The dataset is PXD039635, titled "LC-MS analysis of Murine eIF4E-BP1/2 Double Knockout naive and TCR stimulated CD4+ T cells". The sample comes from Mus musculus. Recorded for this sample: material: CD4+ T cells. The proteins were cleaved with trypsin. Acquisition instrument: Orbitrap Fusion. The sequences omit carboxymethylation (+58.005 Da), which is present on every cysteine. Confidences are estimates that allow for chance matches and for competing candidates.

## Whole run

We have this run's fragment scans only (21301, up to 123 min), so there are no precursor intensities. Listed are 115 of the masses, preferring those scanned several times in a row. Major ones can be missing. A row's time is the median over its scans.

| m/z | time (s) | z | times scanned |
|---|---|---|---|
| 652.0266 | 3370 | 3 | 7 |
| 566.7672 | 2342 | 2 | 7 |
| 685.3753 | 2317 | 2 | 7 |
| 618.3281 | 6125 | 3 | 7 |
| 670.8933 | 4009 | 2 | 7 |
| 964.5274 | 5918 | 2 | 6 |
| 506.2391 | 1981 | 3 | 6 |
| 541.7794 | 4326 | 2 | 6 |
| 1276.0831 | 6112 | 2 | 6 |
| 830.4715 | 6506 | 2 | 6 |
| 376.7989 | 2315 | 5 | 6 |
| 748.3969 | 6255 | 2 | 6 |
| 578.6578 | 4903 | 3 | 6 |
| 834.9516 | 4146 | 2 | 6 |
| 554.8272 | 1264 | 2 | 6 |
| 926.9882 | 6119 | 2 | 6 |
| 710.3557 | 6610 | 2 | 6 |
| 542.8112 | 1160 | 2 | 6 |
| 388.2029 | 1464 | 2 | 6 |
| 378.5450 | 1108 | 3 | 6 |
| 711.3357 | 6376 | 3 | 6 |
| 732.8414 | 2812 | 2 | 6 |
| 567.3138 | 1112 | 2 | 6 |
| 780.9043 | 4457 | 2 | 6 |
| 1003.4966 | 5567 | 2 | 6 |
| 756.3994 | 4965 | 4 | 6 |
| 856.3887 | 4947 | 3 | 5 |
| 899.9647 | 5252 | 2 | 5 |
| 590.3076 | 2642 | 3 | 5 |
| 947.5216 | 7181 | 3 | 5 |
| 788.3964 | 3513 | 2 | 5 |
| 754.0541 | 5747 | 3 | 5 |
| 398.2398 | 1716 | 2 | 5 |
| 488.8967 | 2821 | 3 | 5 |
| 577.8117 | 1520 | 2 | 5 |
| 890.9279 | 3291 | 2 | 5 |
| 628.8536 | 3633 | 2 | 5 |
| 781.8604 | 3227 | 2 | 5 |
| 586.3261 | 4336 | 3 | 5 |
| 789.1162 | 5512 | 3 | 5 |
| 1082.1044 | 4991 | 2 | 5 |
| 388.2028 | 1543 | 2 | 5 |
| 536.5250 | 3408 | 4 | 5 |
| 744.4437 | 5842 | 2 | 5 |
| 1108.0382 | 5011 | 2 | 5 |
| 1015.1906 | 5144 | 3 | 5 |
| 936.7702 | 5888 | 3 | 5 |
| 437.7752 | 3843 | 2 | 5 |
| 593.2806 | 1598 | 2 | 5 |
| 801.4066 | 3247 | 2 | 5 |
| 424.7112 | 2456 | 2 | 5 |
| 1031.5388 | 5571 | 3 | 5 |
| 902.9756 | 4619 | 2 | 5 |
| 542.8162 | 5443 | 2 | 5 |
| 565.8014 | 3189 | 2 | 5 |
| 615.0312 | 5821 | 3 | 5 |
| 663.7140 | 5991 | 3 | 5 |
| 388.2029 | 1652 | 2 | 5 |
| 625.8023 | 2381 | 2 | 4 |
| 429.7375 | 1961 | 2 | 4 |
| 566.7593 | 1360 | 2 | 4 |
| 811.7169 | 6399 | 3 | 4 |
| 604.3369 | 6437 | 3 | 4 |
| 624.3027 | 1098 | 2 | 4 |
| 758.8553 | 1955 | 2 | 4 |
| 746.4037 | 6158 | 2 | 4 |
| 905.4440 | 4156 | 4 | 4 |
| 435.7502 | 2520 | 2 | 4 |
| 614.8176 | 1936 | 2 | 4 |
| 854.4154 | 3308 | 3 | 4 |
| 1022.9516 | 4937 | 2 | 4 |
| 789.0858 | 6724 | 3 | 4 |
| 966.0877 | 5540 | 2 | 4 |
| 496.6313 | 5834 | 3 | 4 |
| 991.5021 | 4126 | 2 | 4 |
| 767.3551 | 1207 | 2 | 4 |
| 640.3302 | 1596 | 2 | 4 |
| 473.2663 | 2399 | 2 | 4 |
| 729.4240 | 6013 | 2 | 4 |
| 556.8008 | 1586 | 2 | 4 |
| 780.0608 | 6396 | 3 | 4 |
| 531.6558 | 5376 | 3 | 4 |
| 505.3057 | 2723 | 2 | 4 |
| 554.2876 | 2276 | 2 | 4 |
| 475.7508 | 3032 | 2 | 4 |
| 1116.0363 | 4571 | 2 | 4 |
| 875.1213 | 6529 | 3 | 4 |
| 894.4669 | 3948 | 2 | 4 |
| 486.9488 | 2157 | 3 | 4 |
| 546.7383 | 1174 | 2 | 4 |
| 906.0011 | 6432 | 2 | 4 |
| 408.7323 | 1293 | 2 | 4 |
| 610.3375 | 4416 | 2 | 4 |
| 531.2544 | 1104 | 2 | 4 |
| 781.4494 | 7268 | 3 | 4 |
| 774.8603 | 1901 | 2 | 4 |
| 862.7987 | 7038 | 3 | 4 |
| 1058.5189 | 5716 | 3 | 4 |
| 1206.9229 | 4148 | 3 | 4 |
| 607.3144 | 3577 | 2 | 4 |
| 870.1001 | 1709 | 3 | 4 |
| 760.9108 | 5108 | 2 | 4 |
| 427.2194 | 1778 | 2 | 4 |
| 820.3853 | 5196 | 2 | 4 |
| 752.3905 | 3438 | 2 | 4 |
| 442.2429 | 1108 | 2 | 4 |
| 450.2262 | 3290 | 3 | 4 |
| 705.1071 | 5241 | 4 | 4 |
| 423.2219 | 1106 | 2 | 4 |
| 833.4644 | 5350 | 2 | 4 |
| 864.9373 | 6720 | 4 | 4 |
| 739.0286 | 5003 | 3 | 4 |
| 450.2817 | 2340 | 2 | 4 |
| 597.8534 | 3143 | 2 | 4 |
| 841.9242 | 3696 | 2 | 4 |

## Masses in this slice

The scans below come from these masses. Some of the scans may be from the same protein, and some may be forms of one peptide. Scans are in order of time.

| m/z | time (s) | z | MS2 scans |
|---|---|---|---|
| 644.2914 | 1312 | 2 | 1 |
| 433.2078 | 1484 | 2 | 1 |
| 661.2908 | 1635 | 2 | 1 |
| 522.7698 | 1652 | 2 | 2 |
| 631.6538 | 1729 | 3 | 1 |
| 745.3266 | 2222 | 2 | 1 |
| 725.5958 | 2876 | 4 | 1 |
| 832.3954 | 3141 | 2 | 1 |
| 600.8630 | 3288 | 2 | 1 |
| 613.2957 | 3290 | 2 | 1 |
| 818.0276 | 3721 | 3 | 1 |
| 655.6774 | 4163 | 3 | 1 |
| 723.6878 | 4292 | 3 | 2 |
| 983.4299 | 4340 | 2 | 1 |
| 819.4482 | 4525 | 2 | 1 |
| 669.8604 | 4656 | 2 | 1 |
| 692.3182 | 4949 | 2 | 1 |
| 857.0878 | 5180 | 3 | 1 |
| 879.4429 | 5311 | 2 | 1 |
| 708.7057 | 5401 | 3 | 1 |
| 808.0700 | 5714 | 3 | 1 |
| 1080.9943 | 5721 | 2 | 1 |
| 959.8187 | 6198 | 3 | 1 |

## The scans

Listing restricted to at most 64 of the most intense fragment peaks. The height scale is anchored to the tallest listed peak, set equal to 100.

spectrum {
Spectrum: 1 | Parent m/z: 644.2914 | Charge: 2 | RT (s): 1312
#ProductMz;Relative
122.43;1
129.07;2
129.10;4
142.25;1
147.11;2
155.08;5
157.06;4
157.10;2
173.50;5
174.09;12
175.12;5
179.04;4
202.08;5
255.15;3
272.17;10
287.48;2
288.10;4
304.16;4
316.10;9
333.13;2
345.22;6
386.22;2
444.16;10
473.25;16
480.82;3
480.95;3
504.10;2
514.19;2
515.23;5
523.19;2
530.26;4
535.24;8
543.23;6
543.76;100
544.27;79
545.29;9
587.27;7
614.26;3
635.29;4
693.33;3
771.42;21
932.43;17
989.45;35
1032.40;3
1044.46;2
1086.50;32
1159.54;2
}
Explained peaks:
internal-PG 155.08
a2 174.09
y1 175.12
b2 202.08
y2-NH3 255.15
y2 272.17
internal-PGC 316.10
y3 386.22
internal-PGCQ 444.16
y4 473.25
y10-NH3 2+ 535.24
internal-PGCQV 543.23
y10 2+ 543.76
y11 2+ 587.27
internal-PGCQVA 614.26
p-H2O 2+ 635.29
y7 771.42
y8 932.43
y9 989.45
y10 1086.50
First choice: NSPGCQVASNPR 0.99
From: 5'-3' exoribonuclease 2 (Xrn2, Q9DBR1)

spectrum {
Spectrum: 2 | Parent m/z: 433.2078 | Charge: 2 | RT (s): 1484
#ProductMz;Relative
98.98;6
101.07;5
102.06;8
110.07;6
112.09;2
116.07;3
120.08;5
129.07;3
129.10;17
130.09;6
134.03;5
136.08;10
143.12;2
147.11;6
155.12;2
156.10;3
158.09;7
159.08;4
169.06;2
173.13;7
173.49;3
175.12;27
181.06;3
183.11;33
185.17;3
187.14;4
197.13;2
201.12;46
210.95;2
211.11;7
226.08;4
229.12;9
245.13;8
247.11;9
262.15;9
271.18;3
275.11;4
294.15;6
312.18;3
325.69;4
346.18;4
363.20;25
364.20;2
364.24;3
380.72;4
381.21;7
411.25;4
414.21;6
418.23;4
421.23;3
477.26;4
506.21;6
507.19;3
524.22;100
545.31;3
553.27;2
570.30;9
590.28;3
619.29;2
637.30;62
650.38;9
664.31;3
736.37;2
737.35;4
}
Explained peaks:
a1 102.06
imm R-NH3 112.09
y1-NH3 158.09
y1 175.12
a2 201.12
b2-H2O 211.11
b2 229.12
y2-NH3 245.13
internal-IC-CO 247.11
y2 262.15
internal-IC 275.11
y3-NH3 346.18
y3 363.20
y4-H2O 506.21
y4-NH3 507.19
y4 524.22
y5-H2O 619.29
y5 637.30
y6 736.37
First choice: EVICTSR 0.99
From: U6 snRNA-associated Sm-like protein LSm4 (Lsm4, Q9QXA5)

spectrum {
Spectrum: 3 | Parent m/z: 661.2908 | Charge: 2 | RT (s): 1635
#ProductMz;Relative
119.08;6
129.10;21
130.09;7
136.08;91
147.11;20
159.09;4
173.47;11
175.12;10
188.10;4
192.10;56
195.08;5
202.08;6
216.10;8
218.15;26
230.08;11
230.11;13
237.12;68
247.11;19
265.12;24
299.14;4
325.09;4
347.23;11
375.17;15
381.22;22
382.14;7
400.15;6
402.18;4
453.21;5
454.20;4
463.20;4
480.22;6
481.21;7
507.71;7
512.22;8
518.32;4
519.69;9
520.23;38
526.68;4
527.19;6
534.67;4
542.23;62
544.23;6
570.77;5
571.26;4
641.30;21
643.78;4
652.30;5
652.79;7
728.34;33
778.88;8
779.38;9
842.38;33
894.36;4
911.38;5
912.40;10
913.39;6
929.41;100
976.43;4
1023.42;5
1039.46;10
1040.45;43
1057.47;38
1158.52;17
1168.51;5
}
Explained peaks:
y1-H2O 129.10
y1-NH3 130.09
imm Y 136.08
y1 147.11
internal-QS-CO 188.10
internal-SN 202.08
internal-QS 216.10
y2 218.15
internal-TQ 230.11
a2 237.12
b2-H2O 247.11
b2 265.12
b3-H2O 375.17
y3 381.22
y9-H2O 2+ 520.23
y4 542.23
y10-NH3 2+ 571.26
y5 641.30
y6 728.34
y7 842.38
y8 929.41
y9-H2O 1039.46
y9-NH3 1040.45
y9 1057.47
y10 1158.52
First choice: YTQSNSVCYAK 0.99
From: Bifunctional purine biosynthesis protein ATIC (Atic, Q9CWJ9)

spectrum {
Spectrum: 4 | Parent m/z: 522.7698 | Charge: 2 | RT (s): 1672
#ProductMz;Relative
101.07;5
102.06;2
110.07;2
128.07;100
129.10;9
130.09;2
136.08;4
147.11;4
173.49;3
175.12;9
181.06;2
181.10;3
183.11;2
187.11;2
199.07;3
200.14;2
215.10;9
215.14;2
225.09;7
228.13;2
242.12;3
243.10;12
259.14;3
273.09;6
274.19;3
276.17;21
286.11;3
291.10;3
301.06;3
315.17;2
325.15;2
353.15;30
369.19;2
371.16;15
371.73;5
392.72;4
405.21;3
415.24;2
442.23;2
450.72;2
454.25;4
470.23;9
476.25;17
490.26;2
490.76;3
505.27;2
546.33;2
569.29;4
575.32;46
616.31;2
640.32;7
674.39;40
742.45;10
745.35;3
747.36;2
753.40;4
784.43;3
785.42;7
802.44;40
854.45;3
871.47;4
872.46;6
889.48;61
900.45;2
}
Explained peaks:
imm E 102.06
y1 175.12
a2 215.10
b2-H2O 225.09
b2 243.10
y2-NH3 259.14
y2 276.17
y8-H2O 2+ 392.72
y4 476.25
b6 569.29
y8-H2O 784.43
y8-NH3 785.42
y8 802.44
First choice: [Acetyl]-EAAAALEATR 0.90
From: Transmembrane protein 191 (Tmem191, Q9JJB1)

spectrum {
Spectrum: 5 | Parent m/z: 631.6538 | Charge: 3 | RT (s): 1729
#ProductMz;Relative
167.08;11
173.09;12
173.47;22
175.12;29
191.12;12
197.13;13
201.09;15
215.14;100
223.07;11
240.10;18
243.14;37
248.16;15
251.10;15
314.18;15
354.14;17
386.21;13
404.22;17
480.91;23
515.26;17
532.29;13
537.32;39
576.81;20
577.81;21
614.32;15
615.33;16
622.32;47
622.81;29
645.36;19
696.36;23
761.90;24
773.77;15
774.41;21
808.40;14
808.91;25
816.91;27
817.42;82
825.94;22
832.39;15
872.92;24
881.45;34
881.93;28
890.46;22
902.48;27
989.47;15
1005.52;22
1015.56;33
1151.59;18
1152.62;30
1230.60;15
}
Explained peaks:
a2 215.14
b2 243.14
y5-H2O 2+ 314.18
y3-H2O 386.21
y3 404.22
y4-NH3 515.26
y4 532.29
y9 2+ 576.81
y5 645.36
y11-NH3 2+ 696.36
y12 2+ 761.90
y6 774.41
y13-H2O 2+ 816.91
y13-NH3 2+ 817.42
y13 2+ 825.94
y14-H2O 2+ 881.45
y14-NH3 2+ 881.93
y14 2+ 890.46
y7 902.48
y8 1015.56
y9 1152.62
b10-H2O 1230.60
First choice: LEQNQQHLQELQQEK 0.99
From: Lys-63-specific deubiquitinase BRCC36 (Brcc3, P46737)

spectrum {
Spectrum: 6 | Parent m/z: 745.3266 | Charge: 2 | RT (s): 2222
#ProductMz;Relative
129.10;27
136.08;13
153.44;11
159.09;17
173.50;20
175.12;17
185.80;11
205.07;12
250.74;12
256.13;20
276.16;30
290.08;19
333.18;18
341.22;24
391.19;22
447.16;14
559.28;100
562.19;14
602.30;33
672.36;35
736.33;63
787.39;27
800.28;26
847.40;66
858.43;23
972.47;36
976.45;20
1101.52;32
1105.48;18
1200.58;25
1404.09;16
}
Explained peaks:
y1-H2O 129.10
y2 276.16
b2 290.08
y3 333.18
y5 559.28
y6 672.36
p-H2O 2+ 736.33
y7 787.39
b7-H2O 800.28
y8 858.43
y9 972.47
y10 1101.52
y11 1200.58
First choice: QCVENADLPEGEK 0.99
From: 26S proteasome non-ATPase regulatory subunit 1 (Psmd1, Q3TXS7)

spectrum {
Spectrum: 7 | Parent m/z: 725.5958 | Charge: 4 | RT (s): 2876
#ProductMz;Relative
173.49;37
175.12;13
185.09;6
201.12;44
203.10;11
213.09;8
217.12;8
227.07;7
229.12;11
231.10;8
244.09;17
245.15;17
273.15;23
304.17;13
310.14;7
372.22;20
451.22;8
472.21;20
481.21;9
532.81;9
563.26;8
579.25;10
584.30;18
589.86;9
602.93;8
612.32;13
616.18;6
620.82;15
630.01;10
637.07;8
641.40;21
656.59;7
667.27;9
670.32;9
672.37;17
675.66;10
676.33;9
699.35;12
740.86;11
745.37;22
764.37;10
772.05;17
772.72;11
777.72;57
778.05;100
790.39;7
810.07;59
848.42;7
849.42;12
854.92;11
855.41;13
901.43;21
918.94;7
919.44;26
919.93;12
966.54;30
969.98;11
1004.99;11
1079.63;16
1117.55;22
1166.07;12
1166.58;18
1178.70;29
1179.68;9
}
Explained peaks:
y1 175.12
a2 201.12
b2 229.12
y2 304.17
internal-DPP 310.14
y7 2+ 451.22
b4 472.21
y9 2+ 563.26
y17 3+ 670.32
y12 2+ 740.86
y19 3+ 745.37
y6 764.37
y20 3+ 777.72
y20 3+ 13C 778.05
y13 2+ 790.39
y21 3+ 810.07
y22 3+ 848.42
y14 2+ 854.92
y7 901.43
y15 2+ 918.94
y17 2+ 1004.99
y19 2+ 1117.55
y20 2+ 1166.07
y20 2+ 13C 1166.58
First choice: DLQDPPPQATQEVQVQSHHFSPEER 0.99
From: Protein unc-13 homolog D (Unc13d, B2RUP2)

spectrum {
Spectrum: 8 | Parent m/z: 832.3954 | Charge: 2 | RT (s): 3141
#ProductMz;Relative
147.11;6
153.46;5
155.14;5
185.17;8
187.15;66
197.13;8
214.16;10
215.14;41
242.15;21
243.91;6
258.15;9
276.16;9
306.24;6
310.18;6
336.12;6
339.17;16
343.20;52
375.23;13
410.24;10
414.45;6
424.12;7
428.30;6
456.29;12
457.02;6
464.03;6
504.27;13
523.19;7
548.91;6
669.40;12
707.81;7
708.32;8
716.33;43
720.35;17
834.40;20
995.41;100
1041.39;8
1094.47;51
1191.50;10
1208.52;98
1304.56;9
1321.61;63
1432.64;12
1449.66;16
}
Explained peaks:
y1 147.11
a2 187.15
b2-H2O 197.13
internal-IQ-CO 214.16
b2 215.14
internal-IQ 242.15
y2-H2O 258.15
y2 276.16
b3 343.20
y3 375.23
b4 456.29
y4 504.27
b6 669.40
y12-H2O 2+ 716.33
y6 720.35
y7 834.40
y8 995.41
y9 1094.47
y10-NH3 1191.50
y10 1208.52
y11 1321.61
y12-NH3 1432.64
y12 1449.66
First choice: TIQLNVCNSEEVEK 0.99
From: D-beta-hydroxybutyrate dehydrogenase, mitochondrial (Bdh1, Q80XN0)

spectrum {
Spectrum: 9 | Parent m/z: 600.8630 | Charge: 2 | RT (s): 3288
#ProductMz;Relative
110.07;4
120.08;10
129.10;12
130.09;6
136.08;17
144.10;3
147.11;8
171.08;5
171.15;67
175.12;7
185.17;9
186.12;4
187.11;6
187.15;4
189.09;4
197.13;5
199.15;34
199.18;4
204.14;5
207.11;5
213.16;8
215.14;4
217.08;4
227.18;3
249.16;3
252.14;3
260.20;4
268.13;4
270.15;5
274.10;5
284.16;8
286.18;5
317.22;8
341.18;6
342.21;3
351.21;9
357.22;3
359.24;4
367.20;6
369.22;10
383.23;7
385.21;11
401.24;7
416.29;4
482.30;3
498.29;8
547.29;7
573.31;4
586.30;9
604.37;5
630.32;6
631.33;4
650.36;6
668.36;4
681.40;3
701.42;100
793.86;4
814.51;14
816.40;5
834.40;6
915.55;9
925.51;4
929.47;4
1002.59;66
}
Explained peaks:
y1-H2O 129.10
y1-NH3 130.09
y1 147.11
internal-ST-H2O 171.08
a2 171.15
internal-VL-CO 185.17
y2-H2O 186.12
y2-NH3 187.11
internal-TL-CO 187.15
internal-ST 189.09
internal-TL-H2O 197.13
b2 199.15
y2 204.14
internal-VL 213.16
internal-TL 215.14
b3 286.18
y3 317.22
y7-H2O 2+ 342.21
b4-H2O 369.22
internal-PSTV 385.21
internal-VSTL 401.24
y4 416.29
b5-H2O 482.30
internal-PSTVL 498.29
y6 604.37
y7 701.42
y8 814.51
y9 915.55
y10 1002.59
First choice: VVSTLPSTVLGK 0.99
From: Glucocorticoid modulatory element-binding protein 2 (Gmeb2, P58929)

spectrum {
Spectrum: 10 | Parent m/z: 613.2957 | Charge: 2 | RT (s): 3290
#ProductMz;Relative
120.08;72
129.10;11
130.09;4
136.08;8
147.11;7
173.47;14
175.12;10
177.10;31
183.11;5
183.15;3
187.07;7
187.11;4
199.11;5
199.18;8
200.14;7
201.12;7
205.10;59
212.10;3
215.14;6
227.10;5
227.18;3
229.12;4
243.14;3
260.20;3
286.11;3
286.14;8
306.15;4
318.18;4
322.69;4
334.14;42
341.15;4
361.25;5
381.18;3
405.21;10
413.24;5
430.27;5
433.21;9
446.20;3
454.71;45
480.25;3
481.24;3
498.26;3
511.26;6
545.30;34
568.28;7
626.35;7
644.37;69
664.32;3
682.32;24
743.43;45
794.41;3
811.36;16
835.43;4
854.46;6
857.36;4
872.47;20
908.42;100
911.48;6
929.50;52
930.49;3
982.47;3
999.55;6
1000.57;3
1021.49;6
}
Explained peaks:
imm F 120.08
imm Y 136.08
y1 175.12
a2 177.10
internal-PE-CO 199.11
b2 205.10
internal-PE 227.10
b3 318.18
internal-PEN 341.15
y3 405.21
y7-NH3 2+ 446.20
y7 2+ 454.71
y8 2+ 511.26
y4 568.28
y5-H2O 664.32
y5 682.32
y6 811.36
y7 908.42
y8 1021.49
First choice: GFLPENYTER 0.99
From: Ubiquitin-associated and SH3 domain-containing protein A (Ubash3a, Q3V3E1)

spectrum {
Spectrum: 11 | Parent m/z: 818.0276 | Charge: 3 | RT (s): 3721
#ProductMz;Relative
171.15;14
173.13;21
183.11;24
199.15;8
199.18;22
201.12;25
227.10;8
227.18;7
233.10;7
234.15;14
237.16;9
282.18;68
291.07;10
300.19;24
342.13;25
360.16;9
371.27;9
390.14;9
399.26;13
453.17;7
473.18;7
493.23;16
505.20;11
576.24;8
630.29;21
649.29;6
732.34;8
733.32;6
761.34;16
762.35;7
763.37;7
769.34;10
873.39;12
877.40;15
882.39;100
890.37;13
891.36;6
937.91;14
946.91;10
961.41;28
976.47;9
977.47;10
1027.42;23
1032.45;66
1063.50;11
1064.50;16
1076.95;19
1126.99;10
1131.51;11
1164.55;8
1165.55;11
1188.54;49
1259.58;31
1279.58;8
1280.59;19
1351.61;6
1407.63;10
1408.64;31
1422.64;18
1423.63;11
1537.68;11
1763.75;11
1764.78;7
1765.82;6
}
Explained peaks:
internal-VV-CO 171.15
a2 173.13
b2-H2O 183.11
internal-VV 199.15
b2 201.12
internal-EP 227.10
y2 234.15
b3-H2O 282.18
internal-CE 291.07
b3 300.19
internal-PED 342.13
internal-VVC 360.16
a4 371.27
internal-VCE 390.14
b4 399.26
y5 493.23
internal-PEDY 505.20
internal-PEDYA 576.24
y6 630.29
y7 761.34
y15 2+ 769.34
y17-H2O 2+ 873.39
y17 2+ 882.39
y8 890.37
y18-H2O 2+ 937.91
y18 2+ 946.91
y9 961.41
y19 2+ 1027.42
y10 1032.45
y20 2+ 1076.95
y11 1131.51
y12 1188.54
y13 1259.58
y14 1422.64
y15 1537.68
First choice: VTVVCEPEDYAGVAAEMHGSDSK 0.99
From: Bifunctional purine biosynthesis protein ATIC (Atic, Q9CWJ9)

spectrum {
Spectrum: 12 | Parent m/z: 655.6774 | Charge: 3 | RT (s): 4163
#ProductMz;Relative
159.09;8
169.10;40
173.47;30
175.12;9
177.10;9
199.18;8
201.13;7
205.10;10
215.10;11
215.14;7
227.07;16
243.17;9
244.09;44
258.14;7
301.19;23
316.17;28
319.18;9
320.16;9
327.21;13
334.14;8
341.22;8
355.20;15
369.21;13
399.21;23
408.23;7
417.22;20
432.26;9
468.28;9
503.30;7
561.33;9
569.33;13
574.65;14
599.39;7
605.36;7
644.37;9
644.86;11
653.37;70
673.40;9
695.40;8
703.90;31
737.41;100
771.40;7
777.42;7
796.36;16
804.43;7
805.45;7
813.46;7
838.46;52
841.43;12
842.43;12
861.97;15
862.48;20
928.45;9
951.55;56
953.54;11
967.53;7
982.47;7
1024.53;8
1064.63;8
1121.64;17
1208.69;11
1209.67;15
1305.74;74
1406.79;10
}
Explained peaks:
internal-PA 169.10
y1 175.12
internal-LT 215.14
b2-NH3 227.07
b2 244.09
internal-SGI 258.14
internal-PAF 316.17
y3 319.18
internal-AFT 320.16
internal-PSGI 355.20
y7 2+ 369.21
internal-PAFT 417.22
y4 432.26
internal-PSGIL 468.28
y5 503.30
y11 2+ 561.33
internal-PSGILT 569.33
y17 3+ 574.65
y13-H2O 2+ 644.37
y13-NH3 2+ 644.86
y13 2+ 653.37
y14 2+ 703.90
y7 737.41
y15 2+ 777.42
y16-NH3 2+ 804.43
y8 838.46
y9 951.55
y10 1064.63
y11 1121.64
y12 1208.69
y13 1305.74
y14 1406.79
First choice: DQPAFTPSGILTPHALGSR 0.99
From: 5'-3' exoribonuclease 2 (Xrn2, Q9DBR1)

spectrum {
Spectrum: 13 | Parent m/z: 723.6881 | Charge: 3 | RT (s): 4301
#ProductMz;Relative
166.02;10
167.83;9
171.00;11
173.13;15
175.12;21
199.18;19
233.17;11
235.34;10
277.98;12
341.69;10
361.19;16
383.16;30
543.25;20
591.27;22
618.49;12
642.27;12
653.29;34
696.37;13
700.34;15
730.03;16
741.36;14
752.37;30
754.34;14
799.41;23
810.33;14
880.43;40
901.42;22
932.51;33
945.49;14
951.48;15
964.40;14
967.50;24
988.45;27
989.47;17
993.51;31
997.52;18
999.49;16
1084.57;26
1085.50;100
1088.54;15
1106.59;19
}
Explained peaks:
y1 175.12
y9 2+ 543.25
y5 591.27
b6 700.34
y6 754.34
b7 799.41
y7 901.42
b9-H2O 967.50
y8 988.45
b18-NH3 2+ 989.47
b10 1084.57
y9 1085.50
First choice: KPVVDCVVSVPSFYTDAER 0.90
From: Heat shock 70 kDa protein 4 (Hspa4, Q61316)

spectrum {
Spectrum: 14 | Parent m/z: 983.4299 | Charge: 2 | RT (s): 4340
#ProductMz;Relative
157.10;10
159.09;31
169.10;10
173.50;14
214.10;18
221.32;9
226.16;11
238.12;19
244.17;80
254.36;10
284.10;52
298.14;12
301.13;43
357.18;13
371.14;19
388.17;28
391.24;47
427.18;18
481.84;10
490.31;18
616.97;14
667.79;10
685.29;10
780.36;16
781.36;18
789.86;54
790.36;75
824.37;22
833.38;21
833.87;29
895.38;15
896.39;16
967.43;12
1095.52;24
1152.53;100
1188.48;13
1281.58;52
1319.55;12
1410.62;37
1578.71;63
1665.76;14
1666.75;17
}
Explained peaks:
imm W 159.09
internal-PA 169.10
y2-H2O 226.16
y2 244.17
b2-NH3 284.10
internal-PAE 298.14
b2 301.13
b3-NH3 371.14
b3 388.17
y3 391.24
internal-PAEE 427.18
y4 490.31
b6 685.29
y6 780.36
y14-NH3 2+ 781.36
y14 2+ 789.86
y14 2+ 13C 790.36
y15-H2O 2+ 824.37
y15 2+ 833.38
y7 895.38
y7 13C 896.39
b9-NH3 967.43
y9 1095.52
y10 1152.53
y11 1281.58
y12 1410.62
y14 1578.71
y15 1665.76
First choice: WNSPAEEGLSDCEVFPK 0.99
From: Heat shock 70 kDa protein 4 (Hspa4, Q61316)

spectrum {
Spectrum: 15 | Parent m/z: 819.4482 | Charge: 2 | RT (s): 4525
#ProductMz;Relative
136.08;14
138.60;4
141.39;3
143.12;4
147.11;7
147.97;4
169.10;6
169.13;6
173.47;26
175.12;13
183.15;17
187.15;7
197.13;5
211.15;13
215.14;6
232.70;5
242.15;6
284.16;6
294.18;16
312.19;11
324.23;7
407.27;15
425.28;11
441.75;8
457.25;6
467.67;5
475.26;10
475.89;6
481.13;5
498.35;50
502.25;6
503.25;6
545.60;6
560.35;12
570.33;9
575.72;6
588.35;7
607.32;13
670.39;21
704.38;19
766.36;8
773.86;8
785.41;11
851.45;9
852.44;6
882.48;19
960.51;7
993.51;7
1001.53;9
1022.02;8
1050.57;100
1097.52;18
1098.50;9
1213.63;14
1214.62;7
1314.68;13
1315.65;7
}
Explained peaks:
imm Y 136.08
internal-PA 169.10
y1 175.12
a2 183.15
internal-LT-CO 187.15
internal-LT-H2O 197.13
b2 211.15
internal-LT 215.14
internal-PLT-H2O 294.18
internal-PLT 312.19
b3 324.23
b4-H2O 407.27
b4 425.28
y8 2+ 441.75
internal-PLTY 475.26
y4 498.35
a5 560.35
b5-H2O 570.33
b5 588.35
y11 2+ 607.32
y6 670.39
y7 785.41
y8 882.48
y10 1050.57
y11 1213.63
y12 1314.68
First choice: LPLTYPAPN[Deamidated]GDPILR 0.99
From: Protein unc-13 homolog D (Unc13d, B2RUP2)

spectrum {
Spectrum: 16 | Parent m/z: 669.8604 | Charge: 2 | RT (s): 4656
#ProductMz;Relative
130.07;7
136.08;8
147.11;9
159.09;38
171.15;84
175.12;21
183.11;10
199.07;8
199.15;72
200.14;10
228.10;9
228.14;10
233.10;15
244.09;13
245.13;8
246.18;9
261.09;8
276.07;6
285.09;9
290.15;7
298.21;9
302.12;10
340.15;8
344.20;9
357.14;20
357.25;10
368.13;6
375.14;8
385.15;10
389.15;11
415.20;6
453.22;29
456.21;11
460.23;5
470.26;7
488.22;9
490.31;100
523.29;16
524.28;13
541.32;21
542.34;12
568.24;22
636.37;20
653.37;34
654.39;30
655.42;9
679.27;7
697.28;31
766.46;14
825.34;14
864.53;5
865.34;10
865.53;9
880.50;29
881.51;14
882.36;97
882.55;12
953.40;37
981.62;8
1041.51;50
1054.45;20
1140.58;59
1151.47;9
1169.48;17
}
Explained peaks:
imm Y 136.08
y1 147.11
a2 171.15
b2 199.15
y2 246.18
b3 298.21
internal-PFV 344.20
internal-VCN 375.14
internal-CNL 389.15
internal-VCNL 488.22
y4 490.31
y5 653.37
y6 766.46
y7 880.50
y8 1041.51
y9 1140.58
First choice: VVVCNLYPFVK 0.99
From: Bifunctional purine biosynthesis protein ATIC (Atic, Q9CWJ9)

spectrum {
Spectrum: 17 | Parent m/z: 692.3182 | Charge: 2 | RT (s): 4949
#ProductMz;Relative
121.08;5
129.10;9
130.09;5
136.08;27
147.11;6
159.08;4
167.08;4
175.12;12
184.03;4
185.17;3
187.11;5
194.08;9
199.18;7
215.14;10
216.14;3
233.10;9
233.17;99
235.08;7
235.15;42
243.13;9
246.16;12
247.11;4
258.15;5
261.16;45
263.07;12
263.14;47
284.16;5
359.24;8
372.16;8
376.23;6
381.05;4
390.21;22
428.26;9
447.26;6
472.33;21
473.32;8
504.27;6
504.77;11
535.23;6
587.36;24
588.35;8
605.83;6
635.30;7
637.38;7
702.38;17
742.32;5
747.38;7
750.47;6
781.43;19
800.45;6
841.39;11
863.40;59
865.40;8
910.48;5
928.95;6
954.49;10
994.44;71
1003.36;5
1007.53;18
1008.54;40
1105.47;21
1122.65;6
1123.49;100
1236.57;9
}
Explained peaks:
y1 175.12
internal-LE-CO 215.14
internal-LE-CO 13C 216.14
a2 233.17
internal-LE 243.13
y2 246.16
b2 261.16
y3 359.24
b3 390.21
y4 472.33
y5 587.36
y6 702.38
y7 863.40
y8 994.44
y9-H2O 1105.47
y9 1123.49
y10 1236.57
First choice: FLEMCDDLLAR 0.99
From: Heat shock 70 kDa protein 4 (Hspa4, Q61316)

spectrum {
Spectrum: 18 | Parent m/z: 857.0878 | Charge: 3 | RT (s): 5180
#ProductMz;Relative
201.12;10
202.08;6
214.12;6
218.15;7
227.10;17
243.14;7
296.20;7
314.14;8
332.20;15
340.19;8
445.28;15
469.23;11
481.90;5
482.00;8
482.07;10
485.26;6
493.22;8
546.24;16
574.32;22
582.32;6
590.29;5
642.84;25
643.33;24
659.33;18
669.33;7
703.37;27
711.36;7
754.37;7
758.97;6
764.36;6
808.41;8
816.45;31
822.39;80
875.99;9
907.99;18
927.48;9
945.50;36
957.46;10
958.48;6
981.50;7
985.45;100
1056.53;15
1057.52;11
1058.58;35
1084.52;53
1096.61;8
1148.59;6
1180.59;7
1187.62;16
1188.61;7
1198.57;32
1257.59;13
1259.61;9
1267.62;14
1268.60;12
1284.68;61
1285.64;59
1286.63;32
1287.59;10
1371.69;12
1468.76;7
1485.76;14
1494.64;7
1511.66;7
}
Explained peaks:
y2-NH3 201.12
internal-NS 202.08
y2 218.15
internal-PE 227.10
internal-EL 243.14
internal-SPE 314.14
y3 332.20
internal-PEL 340.19
y4 445.28
internal-PELE 469.23
b7 2+ 493.22
b4 546.24
y5 574.32
internal-PELEL 582.32
y11 2+ 642.84
b5 659.33
y6 703.37
y7 816.45
b6 822.39
y8-H2O 927.48
y8 945.50
a7 957.46
b7 985.45
a8 1056.53
y9 1058.58
b8 1084.52
y10 1187.62
b9 1198.57
y11 1284.68
y13 1485.76
First choice: RLCDLYYVNSPELELEELNAK 0.99
From: [Pyruvate dehydrogenase (acetyl-transferring)] kinase isozyme 1, mitochondrial (Pdk1, Q8BFP9)

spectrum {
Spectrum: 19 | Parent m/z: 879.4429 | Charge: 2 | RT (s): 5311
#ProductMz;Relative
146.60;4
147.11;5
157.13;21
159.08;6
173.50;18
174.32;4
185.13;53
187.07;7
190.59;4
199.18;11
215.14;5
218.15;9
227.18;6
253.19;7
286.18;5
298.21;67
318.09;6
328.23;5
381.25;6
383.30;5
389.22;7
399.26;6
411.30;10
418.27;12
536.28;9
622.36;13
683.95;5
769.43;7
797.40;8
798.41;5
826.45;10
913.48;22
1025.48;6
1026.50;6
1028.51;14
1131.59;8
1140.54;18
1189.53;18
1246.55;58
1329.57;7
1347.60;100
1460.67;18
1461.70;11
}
Explained peaks:
y1 147.11
a2 157.13
internal-TG 159.08
b2 185.13
internal-IL-CO 199.18
internal-IT 215.14
y2 218.15
internal-IL 227.18
b3 298.21
internal-LIT 328.23
a4 383.30
b4 411.30
y4 418.27
y6 622.36
y7 769.43
y8 826.45
y9 913.48
y10 1028.51
y11 1189.53
y12 1246.55
y13 1347.60
First choice: AILITGCDSGFGFSLAK 0.99
From: D-beta-hydroxybutyrate dehydrogenase, mitochondrial (Bdh1, Q80XN0)

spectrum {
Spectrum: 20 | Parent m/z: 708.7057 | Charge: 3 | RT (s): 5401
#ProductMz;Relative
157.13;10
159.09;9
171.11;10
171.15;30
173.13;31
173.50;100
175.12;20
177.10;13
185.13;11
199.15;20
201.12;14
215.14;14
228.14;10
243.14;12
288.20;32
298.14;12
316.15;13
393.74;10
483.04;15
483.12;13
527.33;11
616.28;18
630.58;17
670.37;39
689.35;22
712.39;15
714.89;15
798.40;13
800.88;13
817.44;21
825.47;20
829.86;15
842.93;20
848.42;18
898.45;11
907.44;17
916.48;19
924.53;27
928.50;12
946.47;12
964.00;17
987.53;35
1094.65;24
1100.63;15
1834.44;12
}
Explained peaks:
a2 171.15
y1 175.12
b2 199.15
y2 288.20
y6 712.39
y14-NH3 2+ 798.40
y7 825.47
y16-NH3 2+ 898.45
y8 924.53
y10 1094.65
First choice: VVIEACDELGIVLAHTDLR 0.90
From: Bifunctional purine biosynthesis protein ATIC (Atic, Q9CWJ9)

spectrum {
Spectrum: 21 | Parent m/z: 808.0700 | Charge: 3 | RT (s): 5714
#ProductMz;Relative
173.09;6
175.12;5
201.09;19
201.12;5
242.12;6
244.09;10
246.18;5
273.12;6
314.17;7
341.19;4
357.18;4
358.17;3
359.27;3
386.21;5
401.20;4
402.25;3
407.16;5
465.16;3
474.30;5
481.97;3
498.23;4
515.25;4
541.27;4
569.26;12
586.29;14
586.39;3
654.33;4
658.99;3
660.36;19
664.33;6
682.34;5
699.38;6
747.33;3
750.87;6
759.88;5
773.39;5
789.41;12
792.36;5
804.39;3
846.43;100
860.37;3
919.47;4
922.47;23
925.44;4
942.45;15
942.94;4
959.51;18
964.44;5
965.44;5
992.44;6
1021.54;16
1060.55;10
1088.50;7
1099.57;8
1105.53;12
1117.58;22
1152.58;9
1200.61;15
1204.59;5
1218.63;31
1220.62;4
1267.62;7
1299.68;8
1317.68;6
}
Explained peaks:
a2 173.09
b2 201.09
internal-IS 201.12
internal-DQ 244.09
y2 246.18
internal-SNA 273.12
b3 314.17
internal-IDQ 357.18
y3 359.27
internal-ISNA 386.21
b4 401.20
internal-DQY 407.16
y4 474.30
b5-NH3 498.23
b5 515.25
b6-NH3 569.26
b6 586.29
y6 660.36
b7-NH3 682.34
b7 699.38
y7 789.41
y8 846.43
b9-NH3 925.44
b9 942.45
y9 959.51
y10 1060.55
b10-NH3 1088.50
y11-H2O 1099.57
b10 1105.53
y11 1117.58
y12-H2O 1200.61
b11 1204.59
y12 1218.63
y13-H2O 1299.68
y13 1317.68
First choice: AEISNAIDQYVTGTIGEGEDLVK 0.99
From: Bifunctional purine biosynthesis protein ATIC (Atic, Q9CWJ9)

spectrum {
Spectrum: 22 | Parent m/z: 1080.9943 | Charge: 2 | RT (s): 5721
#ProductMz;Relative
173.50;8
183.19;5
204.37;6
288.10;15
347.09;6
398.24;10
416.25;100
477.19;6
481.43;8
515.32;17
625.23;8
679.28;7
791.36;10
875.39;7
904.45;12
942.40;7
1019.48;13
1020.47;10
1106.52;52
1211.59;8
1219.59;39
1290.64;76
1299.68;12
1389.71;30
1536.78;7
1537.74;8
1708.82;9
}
Explained peaks:
b3-H2O 288.10
y4-H2O 398.24
y4 416.25
y5 515.32
b6 625.23
y7 791.36
y8 904.45
b9 942.40
y9 1019.48
y10 1106.52
y11 1219.59
y12 1290.64
y13 1389.71
y14 1536.78
y16 1708.82
First choice: MSSFGDFVALSDICDVPTAK 0.99
From: Bifunctional purine biosynthesis protein ATIC (Atic, Q9CWJ9)

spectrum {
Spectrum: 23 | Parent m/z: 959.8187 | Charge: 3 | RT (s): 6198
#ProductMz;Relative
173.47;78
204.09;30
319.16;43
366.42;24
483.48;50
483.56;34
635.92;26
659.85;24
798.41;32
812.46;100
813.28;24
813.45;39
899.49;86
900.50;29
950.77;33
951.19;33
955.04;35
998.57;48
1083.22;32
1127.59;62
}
Explained peaks:
y17 2+ 998.57
y19 2+ 1127.59
First choice: VTYMEEERNFTTEQVTAM[Oxidation]LLSKLK 0.45
From: Heat shock 70 kDa protein 4 (Hspa4, Q61316), if the peptide is right

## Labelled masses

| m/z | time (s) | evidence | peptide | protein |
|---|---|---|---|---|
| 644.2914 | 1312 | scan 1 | NSPGCQVASNPR | Xrn2 |
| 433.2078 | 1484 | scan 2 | EVICTSR | Lsm4 |
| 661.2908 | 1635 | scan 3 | YTQSNSVCYAK | Atic |
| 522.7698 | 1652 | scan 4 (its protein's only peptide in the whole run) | [Acetyl]-EAAAALEATR | Tmem191 (rests on one peptide) |
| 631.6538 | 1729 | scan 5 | LEQNQQHLQELQQEK | Brcc3 |
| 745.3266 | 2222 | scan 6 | QCVENADLPEGEK | Psmd1 |
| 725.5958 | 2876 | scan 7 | DLQDPPPQATQEVQVQSHHFSPEER | Unc13d |
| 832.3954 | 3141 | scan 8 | TIQLNVCNSEEVEK | Bdh1 |
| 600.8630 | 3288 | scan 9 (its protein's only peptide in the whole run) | VVSTLPSTVLGK | Gmeb2 (rests on one peptide) |
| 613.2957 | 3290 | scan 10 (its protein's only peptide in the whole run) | GFLPENYTER | Ubash3a (rests on one peptide) |
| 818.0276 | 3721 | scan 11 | VTVVCEPEDYAGVAAEMHGSDSK | Atic |
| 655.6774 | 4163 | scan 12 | DQPAFTPSGILTPHALGSR | Xrn2 |
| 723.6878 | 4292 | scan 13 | KPVVDCVVSVPSFYTDAER | Hspa4 |
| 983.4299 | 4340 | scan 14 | WNSPAEEGLSDCEVFPK | Hspa4 |
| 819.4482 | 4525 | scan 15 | LPLTYPAPN[Deamidated]GDPILR | Unc13d |
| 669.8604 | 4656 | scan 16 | VVVCNLYPFVK | Atic |
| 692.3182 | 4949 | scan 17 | FLEMCDDLLAR | Hspa4 |
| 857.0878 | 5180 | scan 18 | RLCDLYYVNSPELELEELNAK | Pdk1 |
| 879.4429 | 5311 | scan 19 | AILITGCDSGFGFSLAK | Bdh1 |
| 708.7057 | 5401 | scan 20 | VVIEACDELGIVLAHTDLR | Atic |
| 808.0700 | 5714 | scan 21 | AEISNAIDQYVTGTIGEGEDLVK | Atic |
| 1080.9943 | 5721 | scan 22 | MSSFGDFVALSDICDVPTAK | Atic |
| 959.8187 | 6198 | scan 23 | VTYMEEERNFTTEQVTAM[Oxidation]LLSKLK (only a guess) | Hspa4, if the peptide is right |

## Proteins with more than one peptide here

- Scans 1 and 12: 2 peptides of 5'-3' exoribonuclease 2 (Xrn2, Q9DBR1). These scans cover residues 428-458 of its 951 residues.
- Scans 3, 11, 16, 20, 21 and 22: 6 peptides of Bifunctional purine biosynthesis protein ATIC (Atic, Q9CWJ9). These scans cover residues 98-108, 142-164, 312-331, 427-437, 485-507 and 570-588 of its 592 residues.
- Scans 7 and 15: 2 peptides of Protein unc-13 homolog D (Unc13d, B2RUP2). These scans cover residues 27-51 and 1041-1055 of its 1085 residues.
- Scans 8 and 19: 2 peptides of D-beta-hydroxybutyrate dehydrogenase, mitochondrial (Bdh1, Q80XN0). These scans cover residues 57-73 and 109-122 of its 343 residues.
- Scans 13, 14 and 17: 3 peptides of Heat shock 70 kDa protein 4 (Hspa4, Q61316). These scans cover residues 135-153, 306-316 and 406-422 of its 841 residues. Scan 23 may belong here too.